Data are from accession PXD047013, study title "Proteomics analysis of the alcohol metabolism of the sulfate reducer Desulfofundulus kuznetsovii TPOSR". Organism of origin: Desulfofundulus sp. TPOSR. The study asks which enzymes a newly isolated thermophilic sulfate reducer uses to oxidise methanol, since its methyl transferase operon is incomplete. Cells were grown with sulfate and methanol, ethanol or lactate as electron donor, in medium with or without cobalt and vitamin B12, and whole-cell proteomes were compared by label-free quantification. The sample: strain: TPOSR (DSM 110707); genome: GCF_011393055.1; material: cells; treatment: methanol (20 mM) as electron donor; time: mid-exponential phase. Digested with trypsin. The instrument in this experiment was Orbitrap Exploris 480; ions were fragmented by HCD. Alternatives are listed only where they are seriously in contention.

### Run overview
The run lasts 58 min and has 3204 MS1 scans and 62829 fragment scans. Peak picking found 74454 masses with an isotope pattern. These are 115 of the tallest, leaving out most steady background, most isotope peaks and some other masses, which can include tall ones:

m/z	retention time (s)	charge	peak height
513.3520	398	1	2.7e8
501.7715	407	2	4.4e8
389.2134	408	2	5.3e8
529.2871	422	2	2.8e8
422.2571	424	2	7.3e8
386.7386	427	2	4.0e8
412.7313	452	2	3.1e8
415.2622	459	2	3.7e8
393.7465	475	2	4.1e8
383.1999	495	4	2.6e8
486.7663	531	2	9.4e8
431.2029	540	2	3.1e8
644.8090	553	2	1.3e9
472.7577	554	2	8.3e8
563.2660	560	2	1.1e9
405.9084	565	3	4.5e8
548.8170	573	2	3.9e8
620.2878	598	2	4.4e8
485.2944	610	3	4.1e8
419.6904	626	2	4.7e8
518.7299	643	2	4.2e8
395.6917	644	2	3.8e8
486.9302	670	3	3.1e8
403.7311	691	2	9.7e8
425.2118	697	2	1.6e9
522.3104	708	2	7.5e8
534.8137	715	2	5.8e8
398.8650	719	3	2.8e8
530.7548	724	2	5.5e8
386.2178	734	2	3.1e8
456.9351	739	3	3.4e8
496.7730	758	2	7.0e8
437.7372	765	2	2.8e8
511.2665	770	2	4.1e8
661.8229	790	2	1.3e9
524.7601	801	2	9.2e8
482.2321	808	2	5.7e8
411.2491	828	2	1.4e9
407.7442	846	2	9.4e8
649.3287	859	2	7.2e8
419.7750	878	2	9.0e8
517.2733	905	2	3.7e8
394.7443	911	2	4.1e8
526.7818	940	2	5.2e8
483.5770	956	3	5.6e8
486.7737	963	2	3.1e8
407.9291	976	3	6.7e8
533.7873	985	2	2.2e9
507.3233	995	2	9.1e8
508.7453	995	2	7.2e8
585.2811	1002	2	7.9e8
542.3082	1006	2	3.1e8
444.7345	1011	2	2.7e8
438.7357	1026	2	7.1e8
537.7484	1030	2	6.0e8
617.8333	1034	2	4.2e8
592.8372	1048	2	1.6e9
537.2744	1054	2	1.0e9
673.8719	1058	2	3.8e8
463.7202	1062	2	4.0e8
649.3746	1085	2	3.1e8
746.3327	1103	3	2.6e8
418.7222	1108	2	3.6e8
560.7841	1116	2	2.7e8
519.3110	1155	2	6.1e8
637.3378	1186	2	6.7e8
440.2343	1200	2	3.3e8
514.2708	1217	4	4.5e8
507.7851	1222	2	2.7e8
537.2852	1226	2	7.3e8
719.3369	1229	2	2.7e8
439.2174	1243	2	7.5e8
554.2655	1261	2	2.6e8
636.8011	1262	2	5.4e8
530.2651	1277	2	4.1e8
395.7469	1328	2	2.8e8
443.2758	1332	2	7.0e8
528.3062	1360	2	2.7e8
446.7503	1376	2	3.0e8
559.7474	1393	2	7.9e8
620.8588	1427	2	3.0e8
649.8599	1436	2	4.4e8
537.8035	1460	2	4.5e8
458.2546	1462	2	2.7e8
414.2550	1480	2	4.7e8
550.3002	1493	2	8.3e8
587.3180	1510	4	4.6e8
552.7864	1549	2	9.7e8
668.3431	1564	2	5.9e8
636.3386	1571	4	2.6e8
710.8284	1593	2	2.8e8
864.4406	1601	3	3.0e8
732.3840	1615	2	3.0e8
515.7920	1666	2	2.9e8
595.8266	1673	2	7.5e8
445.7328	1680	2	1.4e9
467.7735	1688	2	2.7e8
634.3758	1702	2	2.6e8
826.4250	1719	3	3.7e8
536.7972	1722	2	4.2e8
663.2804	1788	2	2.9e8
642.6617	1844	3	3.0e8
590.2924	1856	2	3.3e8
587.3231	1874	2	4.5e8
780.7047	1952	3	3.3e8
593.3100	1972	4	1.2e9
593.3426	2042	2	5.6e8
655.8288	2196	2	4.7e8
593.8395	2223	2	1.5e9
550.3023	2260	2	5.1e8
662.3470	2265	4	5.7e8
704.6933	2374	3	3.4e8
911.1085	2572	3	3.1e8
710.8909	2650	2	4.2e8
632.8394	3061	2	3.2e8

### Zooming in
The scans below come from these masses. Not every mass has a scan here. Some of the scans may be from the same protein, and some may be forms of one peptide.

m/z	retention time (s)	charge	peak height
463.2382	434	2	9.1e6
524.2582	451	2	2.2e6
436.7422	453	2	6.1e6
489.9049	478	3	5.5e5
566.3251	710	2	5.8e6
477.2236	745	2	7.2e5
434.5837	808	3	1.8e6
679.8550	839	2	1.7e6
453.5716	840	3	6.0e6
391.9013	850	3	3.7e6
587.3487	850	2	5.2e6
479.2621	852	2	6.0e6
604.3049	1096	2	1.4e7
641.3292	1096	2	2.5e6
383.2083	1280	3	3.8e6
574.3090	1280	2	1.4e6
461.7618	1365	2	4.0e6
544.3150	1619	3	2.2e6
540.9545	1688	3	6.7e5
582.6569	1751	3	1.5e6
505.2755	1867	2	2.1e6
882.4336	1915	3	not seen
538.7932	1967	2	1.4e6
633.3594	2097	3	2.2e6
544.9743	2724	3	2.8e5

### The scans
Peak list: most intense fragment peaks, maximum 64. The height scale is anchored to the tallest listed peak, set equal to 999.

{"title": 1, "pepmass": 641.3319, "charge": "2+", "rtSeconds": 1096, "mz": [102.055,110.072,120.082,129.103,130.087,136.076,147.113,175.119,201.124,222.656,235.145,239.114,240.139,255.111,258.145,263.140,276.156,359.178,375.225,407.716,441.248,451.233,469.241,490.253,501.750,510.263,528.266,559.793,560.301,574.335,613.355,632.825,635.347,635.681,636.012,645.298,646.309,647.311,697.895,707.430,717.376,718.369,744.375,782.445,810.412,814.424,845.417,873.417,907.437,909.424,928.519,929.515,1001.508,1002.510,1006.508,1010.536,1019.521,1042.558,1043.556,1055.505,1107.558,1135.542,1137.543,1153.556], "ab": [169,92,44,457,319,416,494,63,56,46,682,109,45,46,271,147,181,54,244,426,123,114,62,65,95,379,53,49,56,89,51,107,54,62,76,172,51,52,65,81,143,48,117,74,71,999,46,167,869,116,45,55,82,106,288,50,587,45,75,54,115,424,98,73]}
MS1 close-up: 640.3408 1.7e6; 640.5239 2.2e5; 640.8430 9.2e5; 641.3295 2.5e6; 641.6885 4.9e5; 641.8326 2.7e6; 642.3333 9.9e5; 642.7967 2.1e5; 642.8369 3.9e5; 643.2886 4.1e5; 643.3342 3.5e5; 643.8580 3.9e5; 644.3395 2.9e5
Assignments: 147.11 (y1), 276.16 (y2), 375.23 (y3), 490.25 (y4), 1019.52 (y8), 510.26 (y8(2+)), 559.79 (y9(2+)), 263.14 (b2), 907.44 (b7), 1006.51 (b8), 1135.54 (b9), 129.10 (y1-H2O), 130.09 (y1-NH3), 258.15 (y2-H2O), 1001.51 (y8-H2O), 501.75 (y8-NH3(2+)), 235.15 (a2), 1107.56 (a9), 645.30 (int. PREFD), 744.38 (int. PREFDV), 102.06 (imm E), 120.08 (imm F), 136.08 (imm Y)
Call: YVPREFDVEK
P(correct): 99%
Lower-ranked matches: n/a

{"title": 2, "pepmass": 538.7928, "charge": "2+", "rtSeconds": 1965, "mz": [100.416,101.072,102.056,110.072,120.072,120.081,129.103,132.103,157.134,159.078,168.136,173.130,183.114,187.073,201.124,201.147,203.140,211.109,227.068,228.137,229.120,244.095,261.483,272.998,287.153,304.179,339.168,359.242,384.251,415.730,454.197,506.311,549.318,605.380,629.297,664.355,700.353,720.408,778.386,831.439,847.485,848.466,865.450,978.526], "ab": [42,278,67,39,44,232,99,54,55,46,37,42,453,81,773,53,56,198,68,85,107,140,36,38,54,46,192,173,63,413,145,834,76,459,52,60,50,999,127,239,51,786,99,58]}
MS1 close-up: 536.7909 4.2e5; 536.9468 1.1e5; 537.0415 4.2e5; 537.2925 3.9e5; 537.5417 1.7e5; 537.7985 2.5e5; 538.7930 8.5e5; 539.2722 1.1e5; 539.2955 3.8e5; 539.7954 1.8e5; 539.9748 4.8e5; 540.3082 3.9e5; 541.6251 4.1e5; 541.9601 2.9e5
Assignments: 132.10 (y1), 203.14 (y2), 359.24 (y3), 506.31 (y4), 605.38 (y5), 720.41 (y6), 848.47 (y7), 229.12 (b2), 831.44 (y7-NH3), 415.73 (y7-H2O(2+)), 211.11 (b2-H2O), 339.17 (b3-H2O), 454.20 (b4-H2O), 102.06 (a1), 201.12 (a2), 228.14 (int. VQ), 244.10 (int. QD), 304.18 (int. FR), 101.07 (imm Q), 120.08 (imm F)
Call: EVQDVFRAL
P(correct): 99%
Lower-ranked matches: n/a

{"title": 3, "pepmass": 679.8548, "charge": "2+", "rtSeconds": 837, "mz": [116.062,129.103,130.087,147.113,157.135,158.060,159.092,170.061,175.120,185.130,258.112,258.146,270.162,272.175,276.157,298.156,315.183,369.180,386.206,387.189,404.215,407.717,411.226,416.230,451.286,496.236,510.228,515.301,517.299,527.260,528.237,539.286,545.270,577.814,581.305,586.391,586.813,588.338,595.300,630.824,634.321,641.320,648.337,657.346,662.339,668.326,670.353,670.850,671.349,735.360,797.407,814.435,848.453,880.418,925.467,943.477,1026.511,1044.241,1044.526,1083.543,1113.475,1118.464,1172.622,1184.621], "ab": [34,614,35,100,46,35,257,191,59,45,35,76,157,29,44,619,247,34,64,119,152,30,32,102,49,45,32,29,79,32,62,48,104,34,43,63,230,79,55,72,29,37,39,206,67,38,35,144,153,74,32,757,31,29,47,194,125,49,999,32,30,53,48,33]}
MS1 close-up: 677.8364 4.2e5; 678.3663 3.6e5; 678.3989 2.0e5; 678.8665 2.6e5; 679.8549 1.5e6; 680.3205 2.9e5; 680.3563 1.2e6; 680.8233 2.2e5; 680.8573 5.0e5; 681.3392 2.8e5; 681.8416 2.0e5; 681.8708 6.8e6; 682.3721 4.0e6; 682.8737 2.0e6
Assignments: 147.11 (y1), 276.16 (y2), 404.22 (y3), 517.30 (y4), 588.34 (y5), 814.44 (y7), 407.72 (y7(2+)), 943.48 (y8), 1044.53 (y9), 1172.62 (y10), 586.81 (y10(2+)), 315.18 (b2), 416.23 (b3), 545.27 (b4), 1083.54 (b9), 129.10 (y1-H2O), 130.09 (y1-NH3), 258.15 (y2-H2O), 386.21 (y3-H2O), 387.19 (y3-NH3), 797.41 (y7-NH3), 925.47 (y8-H2O), 1026.51 (y9-H2O), 577.81 (y10-H2O(2+)), 298.16 (b2-NH3), 527.26 (b4-H2O), 670.85 (precursor-H2O(2+)), 157.14 (int. AI-CO), 185.13 (int. AI), 411.23 (int. PEAI), 539.29 (int. PEAIQ), 668.33 (int. PEAIQE), 159.09 (imm W), 671.35 (precursor-H2O(2+) M+1)
Call: WKTEPEAIQEK
P(correct): 99%
Lower-ranked matches: n/a

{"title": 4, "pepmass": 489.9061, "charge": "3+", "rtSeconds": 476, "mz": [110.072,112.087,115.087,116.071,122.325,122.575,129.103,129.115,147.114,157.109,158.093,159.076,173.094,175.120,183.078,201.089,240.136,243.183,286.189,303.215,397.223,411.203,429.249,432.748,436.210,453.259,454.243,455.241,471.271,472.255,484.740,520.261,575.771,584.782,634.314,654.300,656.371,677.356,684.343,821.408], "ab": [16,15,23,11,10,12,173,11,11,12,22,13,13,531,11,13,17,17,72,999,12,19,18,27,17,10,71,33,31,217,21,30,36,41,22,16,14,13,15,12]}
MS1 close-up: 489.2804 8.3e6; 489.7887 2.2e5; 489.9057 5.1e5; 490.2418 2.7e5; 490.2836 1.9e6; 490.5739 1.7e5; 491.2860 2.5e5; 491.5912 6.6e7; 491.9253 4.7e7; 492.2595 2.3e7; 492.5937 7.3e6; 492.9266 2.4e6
Assignments: 175.12 (y1), 684.34 (y5), 821.41 (y6), 411.20 (y6(2+)), 484.74 (y7(2+)), 520.26 (y8(2+)), 584.78 (y9(2+)), 634.31 (y10(2+)), 201.09 (b2), 157.11 (y1-H2O), 158.09 (y1-NH3), 575.77 (y9-H2O(2+)), 183.08 (b2-H2O), 173.09 (a2), 110.07 (imm H), 112.09 (imm R-NH3), 129.12 (imm R)
Call: EAVEAFHEHKDR
P(correct): 98%
Lower-ranked matches: n/a

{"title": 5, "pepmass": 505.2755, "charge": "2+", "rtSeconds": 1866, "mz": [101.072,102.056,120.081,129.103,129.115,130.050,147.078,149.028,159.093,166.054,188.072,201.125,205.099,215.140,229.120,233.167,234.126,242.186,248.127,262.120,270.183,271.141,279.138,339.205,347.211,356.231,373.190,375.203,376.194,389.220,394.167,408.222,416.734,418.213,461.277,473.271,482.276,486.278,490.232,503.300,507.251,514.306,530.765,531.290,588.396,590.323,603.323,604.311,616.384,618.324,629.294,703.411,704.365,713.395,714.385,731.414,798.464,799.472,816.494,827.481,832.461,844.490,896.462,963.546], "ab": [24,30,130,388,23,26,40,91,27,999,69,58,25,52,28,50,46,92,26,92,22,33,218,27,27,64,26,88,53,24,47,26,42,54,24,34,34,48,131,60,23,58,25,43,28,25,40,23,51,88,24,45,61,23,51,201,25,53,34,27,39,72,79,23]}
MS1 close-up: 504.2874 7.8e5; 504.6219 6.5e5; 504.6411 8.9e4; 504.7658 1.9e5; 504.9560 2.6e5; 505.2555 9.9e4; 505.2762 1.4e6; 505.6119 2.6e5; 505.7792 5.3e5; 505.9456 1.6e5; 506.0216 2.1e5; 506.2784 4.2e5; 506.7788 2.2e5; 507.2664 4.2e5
Assignments: 166.05 (y1), 279.14 (y2), 394.17 (y3), 507.25 (y4), 896.46 (y7), 242.19 (b2), 356.23 (b3), 503.30 (b4), 616.38 (b5), 731.41 (b6), 844.49 (b7), 102.06 (y1-CH4SO), 215.14 (y2-CH4SO), 590.32 (y5-CH4SO), 704.37 (y6-CH4SO), 832.46 (y7-CH4SO), 339.21 (b3-NH3), 486.28 (b4-NH3), 713.40 (b6-H2O), 714.39 (b6-NH3), 201.13 (int. LD-CO), 229.12 (int. LD), 234.13 (int. NF-CO), 262.12 (int. NF), 375.20 (int. NFL), 490.23 (int. NFLD), 120.08 (imm F)
Call: IKNFLDIM[+15.9949]
P(correct): 99%
Lower-ranked matches: n/a

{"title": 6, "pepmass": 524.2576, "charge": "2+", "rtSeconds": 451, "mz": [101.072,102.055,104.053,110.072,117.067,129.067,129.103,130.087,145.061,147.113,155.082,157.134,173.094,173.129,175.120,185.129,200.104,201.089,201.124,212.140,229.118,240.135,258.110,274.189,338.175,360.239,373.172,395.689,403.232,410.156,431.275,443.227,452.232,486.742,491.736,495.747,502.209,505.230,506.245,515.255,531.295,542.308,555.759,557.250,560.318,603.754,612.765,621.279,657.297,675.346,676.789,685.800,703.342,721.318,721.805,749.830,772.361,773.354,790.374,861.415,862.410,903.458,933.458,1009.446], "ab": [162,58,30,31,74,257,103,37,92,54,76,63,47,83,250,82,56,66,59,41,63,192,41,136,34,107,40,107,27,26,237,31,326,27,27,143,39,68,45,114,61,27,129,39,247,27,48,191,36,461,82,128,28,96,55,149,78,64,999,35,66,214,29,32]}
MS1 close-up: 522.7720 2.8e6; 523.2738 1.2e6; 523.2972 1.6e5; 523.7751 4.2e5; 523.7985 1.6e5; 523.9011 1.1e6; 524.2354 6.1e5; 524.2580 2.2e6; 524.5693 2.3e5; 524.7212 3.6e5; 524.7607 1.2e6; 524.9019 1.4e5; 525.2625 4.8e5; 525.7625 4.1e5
Assignments: 175.12 (y1), 360.24 (y3), 431.28 (y4), 560.32 (y5), 675.35 (y6), 338.18 (y6(2+)), 790.37 (y7), 395.69 (y7(2+)), 903.46 (y8), 452.23 (y8(2+)), 495.75 (y9(2+)), 145.06 (b2), 373.17 (b4), 542.31 (y5-H2O), 772.36 (y7-H2O), 773.35 (y7-NH3), 443.23 (y8-H2O(2+)), 486.74 (y9-H2O(2+)), 240.14 (b3-H2O), 117.07 (a2), 515.26 (precursor-H2O(2+)), 101.07 (int. AG-CO), 129.07 (int. AG), 173.09 (int. EA-CO), 173.13 (int. SL-CO), 201.09 (int. EA), 201.12 (int. SL), 229.12 (int. LD), 258.11 (int. EAG), 102.06 (imm E)
Call: GSLDDEAGKR
P(correct): 99%
Lower-ranked matches: n/a

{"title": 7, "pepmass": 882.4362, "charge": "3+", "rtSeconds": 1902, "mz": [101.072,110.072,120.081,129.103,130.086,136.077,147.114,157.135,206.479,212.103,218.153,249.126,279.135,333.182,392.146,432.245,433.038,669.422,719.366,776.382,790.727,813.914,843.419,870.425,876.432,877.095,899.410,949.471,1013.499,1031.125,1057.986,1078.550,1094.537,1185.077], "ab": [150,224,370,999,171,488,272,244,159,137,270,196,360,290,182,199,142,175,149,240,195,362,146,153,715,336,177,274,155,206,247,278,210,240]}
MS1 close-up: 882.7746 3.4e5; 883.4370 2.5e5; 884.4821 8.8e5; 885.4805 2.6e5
Assignments: 147.11 (y1), 218.15 (y2), 333.18 (y3), 432.25 (y4), 949.47 (y17(2+)), 1013.50 (y18(2+)), 1185.08 (y21(2+)), 392.15 (b3), 899.41 (b15(2+)), 1057.99 (b18(2+)), 129.10 (y1-H2O), 130.09 (y1-NH3), 249.13 (a2), 876.43 (precursor-H2O(3+)), 101.07 (imm Q), 120.08 (imm F), 136.08 (imm Y)
Call: EFDVEKDGIRYQDSDFAVVVDAK
P(correct): 90%
Lower-ranked matches: n/a

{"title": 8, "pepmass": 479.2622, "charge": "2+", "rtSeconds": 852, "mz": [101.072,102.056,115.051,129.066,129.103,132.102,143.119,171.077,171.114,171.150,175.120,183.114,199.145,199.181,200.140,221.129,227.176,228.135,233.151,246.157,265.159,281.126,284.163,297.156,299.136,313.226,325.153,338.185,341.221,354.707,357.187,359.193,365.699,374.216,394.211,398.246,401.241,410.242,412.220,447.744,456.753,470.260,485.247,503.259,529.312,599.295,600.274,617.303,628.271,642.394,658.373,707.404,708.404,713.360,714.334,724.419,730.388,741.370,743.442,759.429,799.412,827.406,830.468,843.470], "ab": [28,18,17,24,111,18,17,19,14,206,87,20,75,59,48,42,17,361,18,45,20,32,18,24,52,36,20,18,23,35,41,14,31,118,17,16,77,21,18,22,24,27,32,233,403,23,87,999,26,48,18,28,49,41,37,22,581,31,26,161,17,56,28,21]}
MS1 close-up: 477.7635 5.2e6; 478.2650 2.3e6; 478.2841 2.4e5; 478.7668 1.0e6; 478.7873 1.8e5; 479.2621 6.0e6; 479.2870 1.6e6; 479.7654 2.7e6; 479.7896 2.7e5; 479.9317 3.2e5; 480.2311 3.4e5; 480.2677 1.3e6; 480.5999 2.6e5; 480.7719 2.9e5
Assignments: 175.12 (y1), 246.16 (y2), 374.22 (y3), 503.26 (y4), 617.30 (y5), 730.39 (y6), 365.70 (y6(2+)), 843.47 (y7), 115.05 (b2), 228.14 (b3), 341.22 (b4), 357.19 (y3-NH3), 485.25 (y4-H2O), 599.30 (y5-H2O), 600.27 (y5-NH3), 713.36 (y6-NH3), 200.14 (a3), 313.23 (a4), 470.26 (precursor-H2O(2+)), 143.12 (int. GL-CO), 171.11 (int. GL), 199.18 (int. LL-CO), 227.18 (int. LL), 101.07 (imm Q), 102.06 (imm E)
Call: GGLLNEQAR
P(correct): 99%
Lower-ranked matches: n/a

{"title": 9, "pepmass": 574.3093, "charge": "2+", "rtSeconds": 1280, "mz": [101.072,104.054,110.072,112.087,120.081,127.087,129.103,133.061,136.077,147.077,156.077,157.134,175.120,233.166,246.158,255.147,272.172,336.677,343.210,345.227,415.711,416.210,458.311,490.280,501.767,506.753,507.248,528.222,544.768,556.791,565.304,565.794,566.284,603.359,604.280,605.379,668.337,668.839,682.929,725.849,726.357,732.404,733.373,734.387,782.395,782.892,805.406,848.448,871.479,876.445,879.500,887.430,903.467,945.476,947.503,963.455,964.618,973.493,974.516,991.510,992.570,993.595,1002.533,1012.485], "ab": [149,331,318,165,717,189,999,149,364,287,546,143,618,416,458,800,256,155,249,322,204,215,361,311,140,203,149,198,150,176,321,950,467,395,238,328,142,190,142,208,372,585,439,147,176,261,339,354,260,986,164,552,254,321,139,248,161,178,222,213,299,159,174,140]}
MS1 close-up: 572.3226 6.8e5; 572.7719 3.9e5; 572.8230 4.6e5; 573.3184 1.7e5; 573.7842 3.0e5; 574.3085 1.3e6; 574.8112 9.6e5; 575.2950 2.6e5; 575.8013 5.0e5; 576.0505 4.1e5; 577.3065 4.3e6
Assignments: 175.12 (y1), 272.17 (y2), 343.21 (y3), 490.28 (y4), 603.36 (y5), 732.40 (y6), 416.21 (b4), 805.41 (b7), 876.45 (b8), 973.49 (b9), 255.15 (y2-NH3), 871.48 (y7-NH3), 1002.53 (y8-NH3), 501.77 (y8-NH3(2+)), 528.22 (b5-NH3), 101.07 (a2), 848.45 (a8), 565.30 (precursor-H2O(2+)), 565.79 (precursor-NH3(2+)), 104.05 (imm M), 112.09 (imm R-NH3), 120.08 (imm F)
Call: AGMRELFAPR
P(correct): 99%
Lower-ranked matches: n/a

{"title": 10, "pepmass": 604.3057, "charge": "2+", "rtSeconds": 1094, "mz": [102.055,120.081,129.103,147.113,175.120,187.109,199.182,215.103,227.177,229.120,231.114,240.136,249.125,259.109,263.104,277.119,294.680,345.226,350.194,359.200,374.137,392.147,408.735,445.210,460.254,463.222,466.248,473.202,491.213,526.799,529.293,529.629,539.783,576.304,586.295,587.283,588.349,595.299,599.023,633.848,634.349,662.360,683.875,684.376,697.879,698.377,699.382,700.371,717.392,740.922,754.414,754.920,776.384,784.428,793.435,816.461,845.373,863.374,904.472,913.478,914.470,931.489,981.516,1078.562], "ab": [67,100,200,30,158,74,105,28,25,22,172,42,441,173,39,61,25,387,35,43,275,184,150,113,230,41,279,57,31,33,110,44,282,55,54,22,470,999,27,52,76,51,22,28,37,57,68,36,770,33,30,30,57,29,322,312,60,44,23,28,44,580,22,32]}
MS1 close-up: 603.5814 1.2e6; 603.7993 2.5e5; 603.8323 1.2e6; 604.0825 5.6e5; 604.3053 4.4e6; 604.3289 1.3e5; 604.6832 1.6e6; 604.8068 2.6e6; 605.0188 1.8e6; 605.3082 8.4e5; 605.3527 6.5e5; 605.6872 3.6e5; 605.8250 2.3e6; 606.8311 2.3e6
Assignments: 175.12 (y1), 345.23 (y3), 460.25 (y4), 588.35 (y5), 294.68 (y5(2+)), 717.39 (y6), 359.20 (y6(2+)), 816.46 (y7), 408.74 (y7(2+)), 931.49 (y8), 466.25 (y8(2+)), 1078.56 (y9), 539.78 (y9(2+)), 277.12 (b2), 392.15 (b3), 491.21 (b4), 863.37 (b7), 699.38 (y6-H2O), 700.37 (y6-NH3), 350.19 (y6-H2O(2+)), 913.48 (y8-H2O), 914.47 (y8-NH3), 259.11 (b2-H2O), 374.14 (b3-H2O), 473.20 (b4-H2O), 845.37 (b7-H2O), 102.06 (a1), 249.13 (a2), 463.22 (a4), 595.30 (precursor-H2O(2+)), 187.11 (int. DV-CO), 215.10 (int. DV), 229.12 (int. VE), 263.10 (int. FD), 120.08 (imm F)
Call: EFDVEKDGIR
P(correct): 99%
Lower-ranked matches: n/a

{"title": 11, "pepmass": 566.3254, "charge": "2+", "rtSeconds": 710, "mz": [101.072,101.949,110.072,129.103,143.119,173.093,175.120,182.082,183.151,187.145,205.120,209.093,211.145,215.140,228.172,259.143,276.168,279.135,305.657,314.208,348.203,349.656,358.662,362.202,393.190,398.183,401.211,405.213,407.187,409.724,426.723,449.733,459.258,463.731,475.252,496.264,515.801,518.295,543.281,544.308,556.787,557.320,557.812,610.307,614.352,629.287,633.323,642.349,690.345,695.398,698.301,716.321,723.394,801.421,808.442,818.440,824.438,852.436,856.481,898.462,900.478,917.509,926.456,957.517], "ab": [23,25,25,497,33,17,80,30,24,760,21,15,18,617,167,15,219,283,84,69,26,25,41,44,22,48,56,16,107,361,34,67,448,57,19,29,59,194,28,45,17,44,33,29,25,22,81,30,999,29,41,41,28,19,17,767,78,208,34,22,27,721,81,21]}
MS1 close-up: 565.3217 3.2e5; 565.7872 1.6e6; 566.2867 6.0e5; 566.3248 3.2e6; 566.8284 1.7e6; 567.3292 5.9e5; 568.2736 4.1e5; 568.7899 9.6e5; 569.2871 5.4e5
Assignments: 175.12 (y1), 276.17 (y2), 405.21 (y3), 518.30 (y4), 633.32 (y5), 690.35 (y6), 818.44 (y7), 409.72 (y7(2+)), 917.51 (y8), 459.26 (y8(2+)), 515.80 (y9(2+)), 215.14 (b2), 314.21 (b3), 614.35 (b6), 856.48 (b8), 259.14 (y2-NH3), 801.42 (y7-NH3), 401.21 (y7-NH3(2+)), 900.48 (y8-NH3), 187.15 (a2), 557.32 (precursor-H2O(2+)), 557.81 (precursor-NH3(2+)), 228.17 (int. VK)
Call: TIVKGDLETR
P(correct): 99%
Lower-ranked matches: n/a

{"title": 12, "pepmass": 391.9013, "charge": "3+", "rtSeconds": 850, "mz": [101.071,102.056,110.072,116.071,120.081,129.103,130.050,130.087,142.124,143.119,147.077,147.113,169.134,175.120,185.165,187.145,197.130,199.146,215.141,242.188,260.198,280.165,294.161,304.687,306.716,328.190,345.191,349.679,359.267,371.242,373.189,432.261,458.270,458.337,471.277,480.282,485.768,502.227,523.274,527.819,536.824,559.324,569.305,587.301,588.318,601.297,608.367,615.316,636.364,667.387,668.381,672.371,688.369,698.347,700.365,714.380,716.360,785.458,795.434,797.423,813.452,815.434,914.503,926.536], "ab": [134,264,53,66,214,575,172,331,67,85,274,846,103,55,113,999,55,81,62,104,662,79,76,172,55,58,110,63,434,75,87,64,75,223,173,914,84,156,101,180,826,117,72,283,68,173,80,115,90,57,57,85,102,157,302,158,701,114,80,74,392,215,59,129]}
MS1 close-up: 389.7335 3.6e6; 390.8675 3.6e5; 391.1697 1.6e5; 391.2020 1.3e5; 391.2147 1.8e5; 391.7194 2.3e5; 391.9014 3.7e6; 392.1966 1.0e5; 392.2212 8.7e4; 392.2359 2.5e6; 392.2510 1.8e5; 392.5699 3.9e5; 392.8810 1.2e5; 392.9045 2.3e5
Assignments: 147.11 (y1), 260.20 (y2), 359.27 (y3), 458.34 (y4), 480.28 (y8(2+)), 536.82 (y9(2+)), 215.14 (b2), 371.24 (b3), 458.27 (b4), 294.16 (b5(2+)), 716.36 (b6), 815.43 (b7), 914.50 (b8), 129.10 (y1-H2O), 130.09 (y1-NH3), 242.19 (y2-H2O), 471.28 (y8-H2O(2+)), 527.82 (y9-H2O(2+)), 197.13 (b2-H2O), 569.31 (b5-H2O), 698.35 (b6-H2O), 349.68 (b6-H2O(2+)), 797.42 (b7-H2O), 187.15 (a2), 688.37 (a6), 199.15 (int. VV), 328.19 (int. EVV), 502.23 (int. RSEE), 102.06 (imm E)
Call: TIRSEEVVLK
P(correct): 99%
Lower-ranked matches: n/a

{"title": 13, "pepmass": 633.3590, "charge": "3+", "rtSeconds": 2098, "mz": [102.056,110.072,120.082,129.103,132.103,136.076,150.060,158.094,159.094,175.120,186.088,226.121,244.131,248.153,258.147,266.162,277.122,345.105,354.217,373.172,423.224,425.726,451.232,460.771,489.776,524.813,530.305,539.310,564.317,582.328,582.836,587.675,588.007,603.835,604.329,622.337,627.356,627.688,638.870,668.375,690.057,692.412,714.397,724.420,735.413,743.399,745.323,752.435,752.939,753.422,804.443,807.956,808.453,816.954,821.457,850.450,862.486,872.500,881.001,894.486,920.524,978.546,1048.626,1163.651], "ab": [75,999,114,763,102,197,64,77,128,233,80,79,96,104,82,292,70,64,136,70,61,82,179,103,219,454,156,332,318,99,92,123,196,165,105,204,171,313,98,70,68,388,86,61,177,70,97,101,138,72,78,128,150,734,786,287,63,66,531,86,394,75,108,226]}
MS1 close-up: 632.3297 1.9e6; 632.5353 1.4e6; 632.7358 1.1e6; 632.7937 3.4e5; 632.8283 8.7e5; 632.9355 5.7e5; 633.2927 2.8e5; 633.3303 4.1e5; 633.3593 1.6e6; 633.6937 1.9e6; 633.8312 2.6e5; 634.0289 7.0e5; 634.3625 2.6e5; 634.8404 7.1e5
Assignments: 175.12 (y1), 451.23 (y3), 226.12 (y3(2+)), 564.32 (y4), 692.41 (y5), 821.46 (y6), 920.52 (y7), 460.77 (y7(2+)), 1048.63 (y8), 524.81 (y8(2+)), 1163.65 (y9), 582.33 (y9(2+)), 638.87 (y10(2+)), 752.44 (y12(2+)), 816.95 (y13(2+)), 881.00 (y14(2+)), 587.68 (y14(3+)), 266.16 (b2), 622.34 (b5), 735.41 (b6), 850.45 (b7), 425.73 (b7(2+)), 978.55 (b8), 489.78 (b8(2+)), 539.31 (b9(2+)), 603.84 (b10(2+)), 724.42 (b12(2+)), 862.49 (b14(2+)), 158.09 (y1-NH3), 807.96 (y13-H2O(2+)), 808.45 (y13-NH3(2+)), 872.50 (y14-NH3(2+)), 248.15 (b2-H2O), 604.33 (b5-H2O), 530.31 (b9-H2O(2+)), 627.36 (precursor-H2O(3+)), 627.69 (precursor-NH3(3+)), 244.13 (int. DK), 258.15 (int. KE), 277.12 (int. FE), 102.06 (imm E), 110.07 (imm H), 120.08 (imm F), 588.01 (y14(3+) M+1), 752.94 (y12(2+) M+1)
Call: HKENLLDKVEKLFER
P(correct): 99%
Lower-ranked matches: n/a

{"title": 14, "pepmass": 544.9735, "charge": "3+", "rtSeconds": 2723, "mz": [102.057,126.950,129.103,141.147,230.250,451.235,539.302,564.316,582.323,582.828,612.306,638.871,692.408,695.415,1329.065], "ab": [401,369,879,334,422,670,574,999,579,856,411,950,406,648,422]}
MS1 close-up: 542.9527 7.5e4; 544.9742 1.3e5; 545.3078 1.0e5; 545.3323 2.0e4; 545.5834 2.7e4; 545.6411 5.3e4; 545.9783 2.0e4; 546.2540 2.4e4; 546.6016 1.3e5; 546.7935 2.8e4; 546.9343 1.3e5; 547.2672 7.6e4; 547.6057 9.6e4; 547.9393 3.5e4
Against scan 13, this peptide measures about 265.16 Da lighter. Recurring here: scan 13's y3, y4, y5, y9(2+) and y10(2+).
Assignments: 451.24 (y3), 564.32 (y4), 692.41 (y5), 582.32 (y9(2+)), 638.87 (y10(2+)), 695.42 (y11(2+)), 582.83 (b10-H2O(2+)), 102.06 (a1), 539.30 (precursor-NH3(3+))
Call: ENLLDKVEKLFER
P(correct): 99%
Lower-ranked matches: n/a

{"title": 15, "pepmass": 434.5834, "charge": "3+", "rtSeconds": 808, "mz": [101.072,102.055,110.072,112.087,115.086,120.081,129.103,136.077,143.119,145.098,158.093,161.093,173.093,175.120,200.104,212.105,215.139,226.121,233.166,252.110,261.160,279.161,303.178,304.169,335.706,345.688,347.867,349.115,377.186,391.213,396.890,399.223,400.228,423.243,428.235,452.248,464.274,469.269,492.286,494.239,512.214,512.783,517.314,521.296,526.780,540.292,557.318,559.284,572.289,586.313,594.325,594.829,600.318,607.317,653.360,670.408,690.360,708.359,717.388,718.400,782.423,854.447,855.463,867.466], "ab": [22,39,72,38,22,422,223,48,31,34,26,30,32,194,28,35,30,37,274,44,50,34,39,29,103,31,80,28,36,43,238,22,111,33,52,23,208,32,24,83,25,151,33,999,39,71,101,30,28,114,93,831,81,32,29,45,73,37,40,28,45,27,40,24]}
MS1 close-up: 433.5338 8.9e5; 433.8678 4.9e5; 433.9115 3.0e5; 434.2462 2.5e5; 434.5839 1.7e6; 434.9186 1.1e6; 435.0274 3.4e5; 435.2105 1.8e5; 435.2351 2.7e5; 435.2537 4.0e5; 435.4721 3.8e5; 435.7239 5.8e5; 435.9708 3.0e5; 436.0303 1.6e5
Assignments: 175.12 (y1), 557.32 (y4), 279.16 (y4(2+)), 670.41 (y5), 335.71 (y5(2+)), 400.23 (y6(2+)), 464.27 (y7(2+)), 521.30 (y8(2+)), 347.87 (y8(3+)), 594.83 (y9(2+)), 396.89 (y9(3+)), 261.16 (b2), 158.09 (y1-NH3), 540.29 (y4-NH3), 782.42 (y6-NH3), 512.78 (y8-NH3(2+)), 586.31 (y9-NH3(2+)), 233.17 (a2), 102.06 (imm E), 112.09 (imm R-NH3), 120.08 (imm F)
Call: LFNKEIPRER
P(correct): 99%
Lower-ranked matches: n/a

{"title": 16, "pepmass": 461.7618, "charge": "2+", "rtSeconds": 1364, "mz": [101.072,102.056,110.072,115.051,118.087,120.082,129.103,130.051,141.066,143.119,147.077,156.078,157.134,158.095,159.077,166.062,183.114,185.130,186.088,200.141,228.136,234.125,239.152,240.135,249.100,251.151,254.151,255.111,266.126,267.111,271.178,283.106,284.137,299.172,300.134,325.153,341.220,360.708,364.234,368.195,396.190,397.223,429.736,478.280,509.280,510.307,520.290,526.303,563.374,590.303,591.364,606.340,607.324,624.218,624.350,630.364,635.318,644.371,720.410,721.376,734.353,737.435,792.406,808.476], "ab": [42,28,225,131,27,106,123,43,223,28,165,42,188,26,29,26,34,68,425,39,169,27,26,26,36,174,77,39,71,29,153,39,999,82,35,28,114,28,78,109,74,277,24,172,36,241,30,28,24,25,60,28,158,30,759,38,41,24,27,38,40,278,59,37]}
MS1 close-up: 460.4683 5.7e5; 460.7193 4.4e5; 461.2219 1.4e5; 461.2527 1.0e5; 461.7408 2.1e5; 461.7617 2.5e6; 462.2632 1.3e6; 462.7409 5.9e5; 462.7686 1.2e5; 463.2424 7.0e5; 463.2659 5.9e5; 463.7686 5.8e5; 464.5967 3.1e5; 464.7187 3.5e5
Assignments: 147.08 (y1), 284.14 (y2), 397.22 (y3), 510.31 (y4), 624.35 (y5), 737.44 (y6), 808.48 (y7), 115.05 (b2), 186.09 (b3), 299.17 (b4), 526.30 (b6), 130.05 (y1-NH3), 266.13 (y2-H2O), 267.11 (y2-NH3), 607.32 (y5-NH3), 720.41 (y6-NH3), 360.71 (y6-NH3(2+)), 396.19 (b5-NH3), 509.28 (b6-NH3), 158.10 (a3), 271.18 (a4), 157.13 (int. AL-CO), 185.13 (int. AL), 200.14 (int. LN-CO), 228.14 (int. LN), 251.15 (int. IH), 341.22 (int. LNL), 364.23 (int. LIH), 478.28 (int. NLIH), 101.07 (imm Q), 110.07 (imm H)
Call: GGALNLIHQ
P(correct): 99%
Lower-ranked matches: n/a

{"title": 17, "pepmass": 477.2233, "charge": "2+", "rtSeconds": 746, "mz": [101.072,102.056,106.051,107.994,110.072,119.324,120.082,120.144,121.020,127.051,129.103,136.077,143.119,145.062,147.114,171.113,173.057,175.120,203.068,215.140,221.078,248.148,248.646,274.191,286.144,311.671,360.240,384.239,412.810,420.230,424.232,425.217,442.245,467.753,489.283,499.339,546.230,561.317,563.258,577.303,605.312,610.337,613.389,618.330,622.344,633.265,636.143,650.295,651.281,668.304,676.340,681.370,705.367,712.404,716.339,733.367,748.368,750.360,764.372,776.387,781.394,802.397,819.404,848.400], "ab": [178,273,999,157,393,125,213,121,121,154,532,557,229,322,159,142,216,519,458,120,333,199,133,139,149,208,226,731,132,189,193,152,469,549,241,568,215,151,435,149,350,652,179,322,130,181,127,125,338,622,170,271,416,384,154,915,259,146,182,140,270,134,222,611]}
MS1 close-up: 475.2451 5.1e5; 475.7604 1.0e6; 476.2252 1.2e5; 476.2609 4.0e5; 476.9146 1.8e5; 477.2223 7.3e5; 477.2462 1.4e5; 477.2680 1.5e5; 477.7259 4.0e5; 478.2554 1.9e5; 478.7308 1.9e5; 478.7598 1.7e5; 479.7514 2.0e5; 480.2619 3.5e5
Assignments: 106.05 (y1), 221.08 (y2), 668.30 (y5), 781.39 (y6), 173.06 (b2), 286.14 (b3), 442.25 (b4), 605.31 (b5), 733.37 (b6), 848.40 (b7), 203.07 (y2-H2O), 650.30 (y5-H2O), 651.28 (y5-NH3), 764.37 (y6-NH3), 424.23 (b4-H2O), 425.22 (b4-NH3), 716.34 (b6-NH3), 145.06 (a2), 561.32 (int. IRYQ), 101.07 (imm Q), 136.08 (imm Y)
Call: DGIRYQDS
P(correct): 98%
Lower-ranked matches: n/a

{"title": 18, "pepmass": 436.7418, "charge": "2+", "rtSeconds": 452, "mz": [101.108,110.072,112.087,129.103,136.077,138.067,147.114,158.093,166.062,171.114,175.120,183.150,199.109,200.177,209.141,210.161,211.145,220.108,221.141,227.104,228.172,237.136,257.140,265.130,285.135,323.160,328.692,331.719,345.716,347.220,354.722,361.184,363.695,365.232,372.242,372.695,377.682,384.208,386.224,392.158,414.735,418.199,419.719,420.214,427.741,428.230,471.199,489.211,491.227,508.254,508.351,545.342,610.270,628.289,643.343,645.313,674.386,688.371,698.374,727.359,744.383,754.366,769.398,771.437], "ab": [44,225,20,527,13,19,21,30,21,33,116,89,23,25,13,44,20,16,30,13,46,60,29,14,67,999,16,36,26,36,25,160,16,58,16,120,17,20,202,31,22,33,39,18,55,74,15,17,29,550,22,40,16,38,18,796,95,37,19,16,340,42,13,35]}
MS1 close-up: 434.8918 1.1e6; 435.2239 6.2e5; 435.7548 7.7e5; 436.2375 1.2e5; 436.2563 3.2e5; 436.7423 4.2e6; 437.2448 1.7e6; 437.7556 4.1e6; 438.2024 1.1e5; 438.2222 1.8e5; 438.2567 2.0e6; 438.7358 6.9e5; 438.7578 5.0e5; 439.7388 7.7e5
Assignments: 175.12 (y1), 361.18 (y3), 508.25 (y4), 645.31 (y5), 323.16 (y5(2+)), 744.38 (y6), 372.70 (y6(2+)), 228.17 (b2), 365.23 (b3), 158.09 (y1-NH3), 491.23 (y4-NH3), 628.29 (y5-NH3), 727.36 (y6-NH3), 210.16 (b2-H2O), 211.15 (b2-NH3), 347.22 (b3-H2O), 101.11 (a1), 200.18 (a2), 427.74 (precursor-H2O(2+)), 428.23 (precursor-NH3(2+)), 209.14 (int. VH-CO), 237.14 (int. VH), 257.14 (int. HF-CO), 285.14 (int. HF), 384.21 (int. VHF), 471.20 (int. HFGE), 110.07 (imm H), 112.09 (imm R-NH3)
Call: KVHFGER
P(correct): 99%
Lower-ranked matches: n/a

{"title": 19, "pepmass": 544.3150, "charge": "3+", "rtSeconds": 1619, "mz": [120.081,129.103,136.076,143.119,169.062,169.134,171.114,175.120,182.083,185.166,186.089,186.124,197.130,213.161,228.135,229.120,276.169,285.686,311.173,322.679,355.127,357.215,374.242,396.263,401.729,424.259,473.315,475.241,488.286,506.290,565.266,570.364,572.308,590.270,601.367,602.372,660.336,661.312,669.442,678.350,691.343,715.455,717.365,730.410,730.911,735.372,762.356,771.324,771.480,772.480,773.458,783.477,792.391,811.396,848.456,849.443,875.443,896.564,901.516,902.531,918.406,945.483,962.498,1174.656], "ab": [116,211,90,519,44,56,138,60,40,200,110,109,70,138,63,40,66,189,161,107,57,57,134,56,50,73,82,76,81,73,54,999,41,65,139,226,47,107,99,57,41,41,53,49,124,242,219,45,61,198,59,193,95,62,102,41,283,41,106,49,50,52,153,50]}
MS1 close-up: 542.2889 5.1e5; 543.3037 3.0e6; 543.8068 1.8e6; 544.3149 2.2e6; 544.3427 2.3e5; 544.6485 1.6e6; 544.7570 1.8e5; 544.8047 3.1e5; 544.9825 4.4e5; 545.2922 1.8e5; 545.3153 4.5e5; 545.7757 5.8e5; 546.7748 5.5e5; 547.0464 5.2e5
Assignments: 374.24 (y3), 473.32 (y4), 570.36 (y5), 285.69 (y5(2+)), 783.48 (y7), 896.56 (y8), 1174.66 (y10), 730.91 (y13(2+)), 171.11 (b2), 572.31 (b6), 735.37 (b7), 848.46 (b8), 962.50 (b9), 129.10 (y1-H2O), 357.22 (y3-NH3), 311.17 (b4-H2O), 717.37 (b7-H2O), 143.12 (a2), 169.13 (int. VP-CO), 186.12 (int. GK), 197.13 (int. VP), 228.14 (int. IN), 424.26 (int. INVP), 136.08 (imm Y)
Call: GLTGKDYINVPVNLK
P(correct): 99%
Lower-ranked matches: n/a

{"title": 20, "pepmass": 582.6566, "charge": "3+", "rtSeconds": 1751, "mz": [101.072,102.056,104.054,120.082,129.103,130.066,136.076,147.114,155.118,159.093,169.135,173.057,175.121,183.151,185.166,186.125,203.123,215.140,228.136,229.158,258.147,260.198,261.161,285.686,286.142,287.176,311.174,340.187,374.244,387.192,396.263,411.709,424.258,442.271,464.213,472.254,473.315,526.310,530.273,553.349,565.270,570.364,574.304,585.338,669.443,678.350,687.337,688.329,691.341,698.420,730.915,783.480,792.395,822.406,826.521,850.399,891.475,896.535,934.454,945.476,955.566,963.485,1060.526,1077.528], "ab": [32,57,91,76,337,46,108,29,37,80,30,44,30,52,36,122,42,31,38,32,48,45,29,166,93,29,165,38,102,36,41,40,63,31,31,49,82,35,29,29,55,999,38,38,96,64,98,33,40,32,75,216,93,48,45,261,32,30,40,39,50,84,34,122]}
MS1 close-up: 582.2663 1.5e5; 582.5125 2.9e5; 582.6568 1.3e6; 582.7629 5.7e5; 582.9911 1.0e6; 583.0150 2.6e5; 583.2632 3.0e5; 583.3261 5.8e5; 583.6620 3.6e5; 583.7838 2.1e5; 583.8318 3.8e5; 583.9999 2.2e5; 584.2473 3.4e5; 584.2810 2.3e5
Compared with scan 19, the neutral mass is about 115.02 Da heavier. The peaks in common include scan 19's y3, y4, y5, y5(2+), y7 and y13(2+). Shifted by that mass: scan 19's b2 to 286.14 (b3 here), b6 to 687.34 (b7 here), b7 to 850.40 (b8 here), b8 to 963.49 (b9 here), b9 to 1077.53 (b10 here).
Assignments: 147.11 (y1), 260.20 (y2), 374.24 (y3), 473.32 (y4), 570.36 (y5), 285.69 (y5(2+)), 669.44 (y6), 783.48 (y7), 730.92 (y13(2+)), 173.06 (b2), 286.14 (b3), 387.19 (b4), 687.34 (b7), 850.40 (b8), 963.49 (b9), 1077.53 (b10), 129.10 (y1-H2O), 945.48 (b9-H2O), 678.35 (b13-NH3(2+)), 258.15 (a3), 822.41 (a8), 186.13 (int. GK), 215.14 (int. LT), 228.14 (int. IN), 287.18 (int. TGK), 311.17 (int. NVP), 424.26 (int. INVP), 136.08 (imm Y)
Call: DGLTGKDYINVPVNLK
P(correct): 99%
Lower-ranked matches: n/a

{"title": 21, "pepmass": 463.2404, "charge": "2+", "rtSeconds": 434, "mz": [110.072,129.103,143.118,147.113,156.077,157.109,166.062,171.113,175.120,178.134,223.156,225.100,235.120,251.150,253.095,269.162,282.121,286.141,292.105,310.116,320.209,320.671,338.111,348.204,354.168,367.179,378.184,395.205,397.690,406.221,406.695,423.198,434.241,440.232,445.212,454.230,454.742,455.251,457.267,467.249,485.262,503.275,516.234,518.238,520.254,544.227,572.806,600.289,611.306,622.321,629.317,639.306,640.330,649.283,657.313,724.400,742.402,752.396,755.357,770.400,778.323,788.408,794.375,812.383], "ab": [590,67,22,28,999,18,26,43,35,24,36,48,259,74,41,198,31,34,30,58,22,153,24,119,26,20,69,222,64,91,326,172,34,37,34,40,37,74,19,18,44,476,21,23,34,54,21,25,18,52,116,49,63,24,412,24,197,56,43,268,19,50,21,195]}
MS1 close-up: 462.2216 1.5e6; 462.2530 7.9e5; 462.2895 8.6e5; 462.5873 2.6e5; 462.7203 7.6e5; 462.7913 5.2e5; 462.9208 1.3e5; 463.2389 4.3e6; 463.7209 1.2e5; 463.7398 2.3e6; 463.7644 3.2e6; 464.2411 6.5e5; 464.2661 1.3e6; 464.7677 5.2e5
Assignments: 156.08 (y1), 269.16 (y2), 406.22 (y3), 503.28 (y4), 640.33 (y5), 320.67 (y5(2+)), 755.36 (y6), 378.18 (y6(2+)), 812.38 (y7), 406.70 (y7(2+)), 171.11 (b2), 286.14 (b3), 423.20 (b4), 520.25 (b5), 657.31 (b6), 770.40 (b7), 251.15 (y2-H2O), 485.26 (y4-H2O), 794.38 (y7-H2O), 397.69 (y7-H2O(2+)), 639.31 (b6-H2O), 143.12 (a2), 395.21 (a4), 629.32 (a6), 742.40 (a7), 454.23 (precursor-H2O(2+)), 225.10 (int. DH-CO), 235.12 (int. HP), 253.10 (int. DH), 310.12 (int. GDH), 348.20 (int. PHI), 110.07 (imm H)
Call: IGDHPHIH
P(correct): 99%
Lower-ranked matches: n/a

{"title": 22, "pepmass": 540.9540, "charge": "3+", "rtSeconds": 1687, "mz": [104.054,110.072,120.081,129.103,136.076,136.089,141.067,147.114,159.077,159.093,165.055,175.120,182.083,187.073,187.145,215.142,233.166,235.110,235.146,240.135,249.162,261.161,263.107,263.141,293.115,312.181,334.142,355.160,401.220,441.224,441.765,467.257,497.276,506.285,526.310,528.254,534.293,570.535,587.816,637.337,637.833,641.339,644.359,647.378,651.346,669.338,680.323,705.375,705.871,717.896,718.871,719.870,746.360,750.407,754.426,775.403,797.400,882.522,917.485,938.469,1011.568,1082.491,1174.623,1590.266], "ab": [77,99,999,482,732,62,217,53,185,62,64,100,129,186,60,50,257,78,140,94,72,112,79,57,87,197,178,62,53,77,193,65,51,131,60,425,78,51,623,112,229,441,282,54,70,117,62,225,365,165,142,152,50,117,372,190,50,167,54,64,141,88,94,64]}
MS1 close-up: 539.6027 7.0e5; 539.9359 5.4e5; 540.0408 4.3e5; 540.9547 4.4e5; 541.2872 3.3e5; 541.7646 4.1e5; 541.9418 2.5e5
Assignments: 175.12 (y1), 312.18 (y2), 441.22 (y3), 528.25 (y4), 641.34 (y5), 754.43 (y6), 882.52 (y7), 441.77 (y7(2+)), 1011.57 (y8), 506.29 (y8(2+)), 1174.62 (y9), 587.82 (y9(2+)), 644.36 (y10(2+)), 717.90 (y11(2+)), 775.40 (y12(2+)), 187.07 (b2), 334.14 (b3), 497.28 (y8-H2O(2+)), 159.08 (a2), 233.17 (int. FI-CO), 235.11 (int. DF-CO), 261.16 (int. FI), 263.11 (int. DF), 293.12 (int. YE), 534.29 (int. IYEK), 110.07 (imm H), 120.08 (imm F), 136.08 (imm Y)
Call: ADFIYEKLISEHR
P(correct): 99%
Lower-ranked matches: n/a

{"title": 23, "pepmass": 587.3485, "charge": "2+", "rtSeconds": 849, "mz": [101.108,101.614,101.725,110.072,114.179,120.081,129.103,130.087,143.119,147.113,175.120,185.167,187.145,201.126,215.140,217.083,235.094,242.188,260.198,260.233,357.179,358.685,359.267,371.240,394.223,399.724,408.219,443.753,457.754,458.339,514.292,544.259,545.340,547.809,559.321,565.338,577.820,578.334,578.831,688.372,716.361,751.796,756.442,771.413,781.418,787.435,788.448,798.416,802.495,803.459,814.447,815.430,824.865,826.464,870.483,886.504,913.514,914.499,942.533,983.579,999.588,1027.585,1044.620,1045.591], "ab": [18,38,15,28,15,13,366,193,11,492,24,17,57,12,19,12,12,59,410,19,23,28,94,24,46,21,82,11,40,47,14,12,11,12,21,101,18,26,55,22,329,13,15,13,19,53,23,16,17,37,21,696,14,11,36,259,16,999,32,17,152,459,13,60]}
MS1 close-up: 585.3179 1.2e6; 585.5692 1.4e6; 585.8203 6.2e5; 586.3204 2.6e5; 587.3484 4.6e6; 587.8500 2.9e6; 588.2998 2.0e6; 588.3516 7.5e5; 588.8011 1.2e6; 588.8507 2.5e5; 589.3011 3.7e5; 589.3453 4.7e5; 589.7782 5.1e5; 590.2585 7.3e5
The same neutral mass as scan 12, in a different charge state and at about the same time. Recurring here: that scan's b3, b6, b7, b8, y1, y2, y3 and y4.
Assignments: 147.11 (y1), 260.20 (y2), 359.27 (y3), 458.34 (y4), 803.46 (y7), 215.14 (b2), 371.24 (b3), 716.36 (b6), 358.69 (b6(2+)), 815.43 (b7), 408.22 (b7(2+)), 914.50 (b8), 457.75 (b8(2+)), 1027.59 (b9), 514.29 (b9(2+)), 129.10 (y1-H2O), 130.09 (y1-NH3), 242.19 (y2-H2O), 942.53 (y8-NH3), 187.15 (a2), 787.44 (a7), 886.50 (a8), 999.59 (a9), 578.83 (precursor-NH3(2+)), 217.08 (int. SE), 101.11 (imm K)
Call: TIRSEEVVLK
P(correct): 99%
Lower-ranked matches: n/a

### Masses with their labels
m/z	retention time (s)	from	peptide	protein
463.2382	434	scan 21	IGDHPHIH	Serine/threonine protein kinase (A0A1M6E0S9)
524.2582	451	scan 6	GSLDDEAGKR	Serine/threonine protein kinase (A0A1M6E0S9)
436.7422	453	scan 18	KVHFGER	Ferredoxin (A0A1M6I7X9)
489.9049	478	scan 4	EAVEAFHEHKDR	Serine/threonine protein kinase (A0A1M6E0S9)
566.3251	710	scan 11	TIVKGDLETR	AAA domain-containing protein (A0A1M6IJX8)
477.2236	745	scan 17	DGIRYQDS	AAA domain-containing protein (A0A1M6IJX8)
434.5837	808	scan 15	LFNKEIPRER	Serine/threonine protein kinase (A0A1M6E0S9)
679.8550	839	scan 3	WKTEPEAIQEK	Ferredoxin (A0A1M6I7X9)
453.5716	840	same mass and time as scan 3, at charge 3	WKTEPEAIQEK	Ferredoxin (A0A1M6I7X9)
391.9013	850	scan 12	TIRSEEVVLK	Serine/threonine protein kinase (A0A1M6E0S9)
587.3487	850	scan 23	TIRSEEVVLK	Serine/threonine protein kinase (A0A1M6E0S9)
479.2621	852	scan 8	GGLLNEQAR	Serine/threonine protein kinase (A0A1M6E0S9)
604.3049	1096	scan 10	EFDVEKDGIR	AAA domain-containing protein (A0A1M6IJX8)
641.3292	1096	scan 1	YVPREFDVEK	AAA domain-containing protein (A0A1M6IJX8)
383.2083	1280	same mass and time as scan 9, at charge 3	AGMRELFAPR	Ferredoxin (A0A1M6I7X9)
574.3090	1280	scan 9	AGMRELFAPR	Ferredoxin (A0A1M6I7X9)
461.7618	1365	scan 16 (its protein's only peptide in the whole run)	GGALNLIHQ	Flagellar biosynthesis protein FlhF (A0A1M6FVQ5) (rests on one peptide)
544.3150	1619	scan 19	GLTGKDYINVPVNLK	Ferredoxin (A0A1M6I7X9)
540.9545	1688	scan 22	ADFIYEKLISEHR	Serine/threonine protein kinase (A0A1M6E0S9)
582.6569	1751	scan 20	DGLTGKDYINVPVNLK	Ferredoxin (A0A1M6I7X9)
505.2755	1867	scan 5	IKNFLDIM[+15.9949]	AAA domain-containing protein (A0A1M6IJX8)
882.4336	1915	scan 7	EFDVEKDGIRYQDSDFAVVVDAK	AAA domain-containing protein (A0A1M6IJX8)
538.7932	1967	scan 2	EVQDVFRAL	Ferredoxin (A0A1M6I7X9)
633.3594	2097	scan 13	HKENLLDKVEKLFER	Ferredoxin (A0A1M6I7X9)
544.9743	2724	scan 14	ENLLDKVEKLFER	Ferredoxin (A0A1M6I7X9)

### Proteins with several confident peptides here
- Scans 1, 5, 7, 10, 11 and 17: 6 peptides of AAA domain-containing protein (SAMN02745219_02353, A0A1M6IJX8, Desulfofundulus thermosubterraneus). These scans cover residues 127-161 and 166-175 of its 209 residues.
- Scans 2, 3, 9, 13, 14, 18, 19 and 20: 8 peptides of Ferredoxin (SAMN02745219_02238, A0A1M6I7X9, Desulfofundulus thermosubterraneus). These scans cover residues 14-38, 44-50, 116-131, 245-255 and 332-340 of its 368 residues.
- Scans 4, 6, 8, 12, 15, 21, 22 and 23: 7 peptides of Serine/threonine protein kinase (SAMN02745219_01084, A0A1M6E0S9, Desulfofundulus thermosubterraneus). These scans cover residues 418-425, 575-583, 669-688, 755-766, 990-1002 and 1315-1324 of its 1517 residues.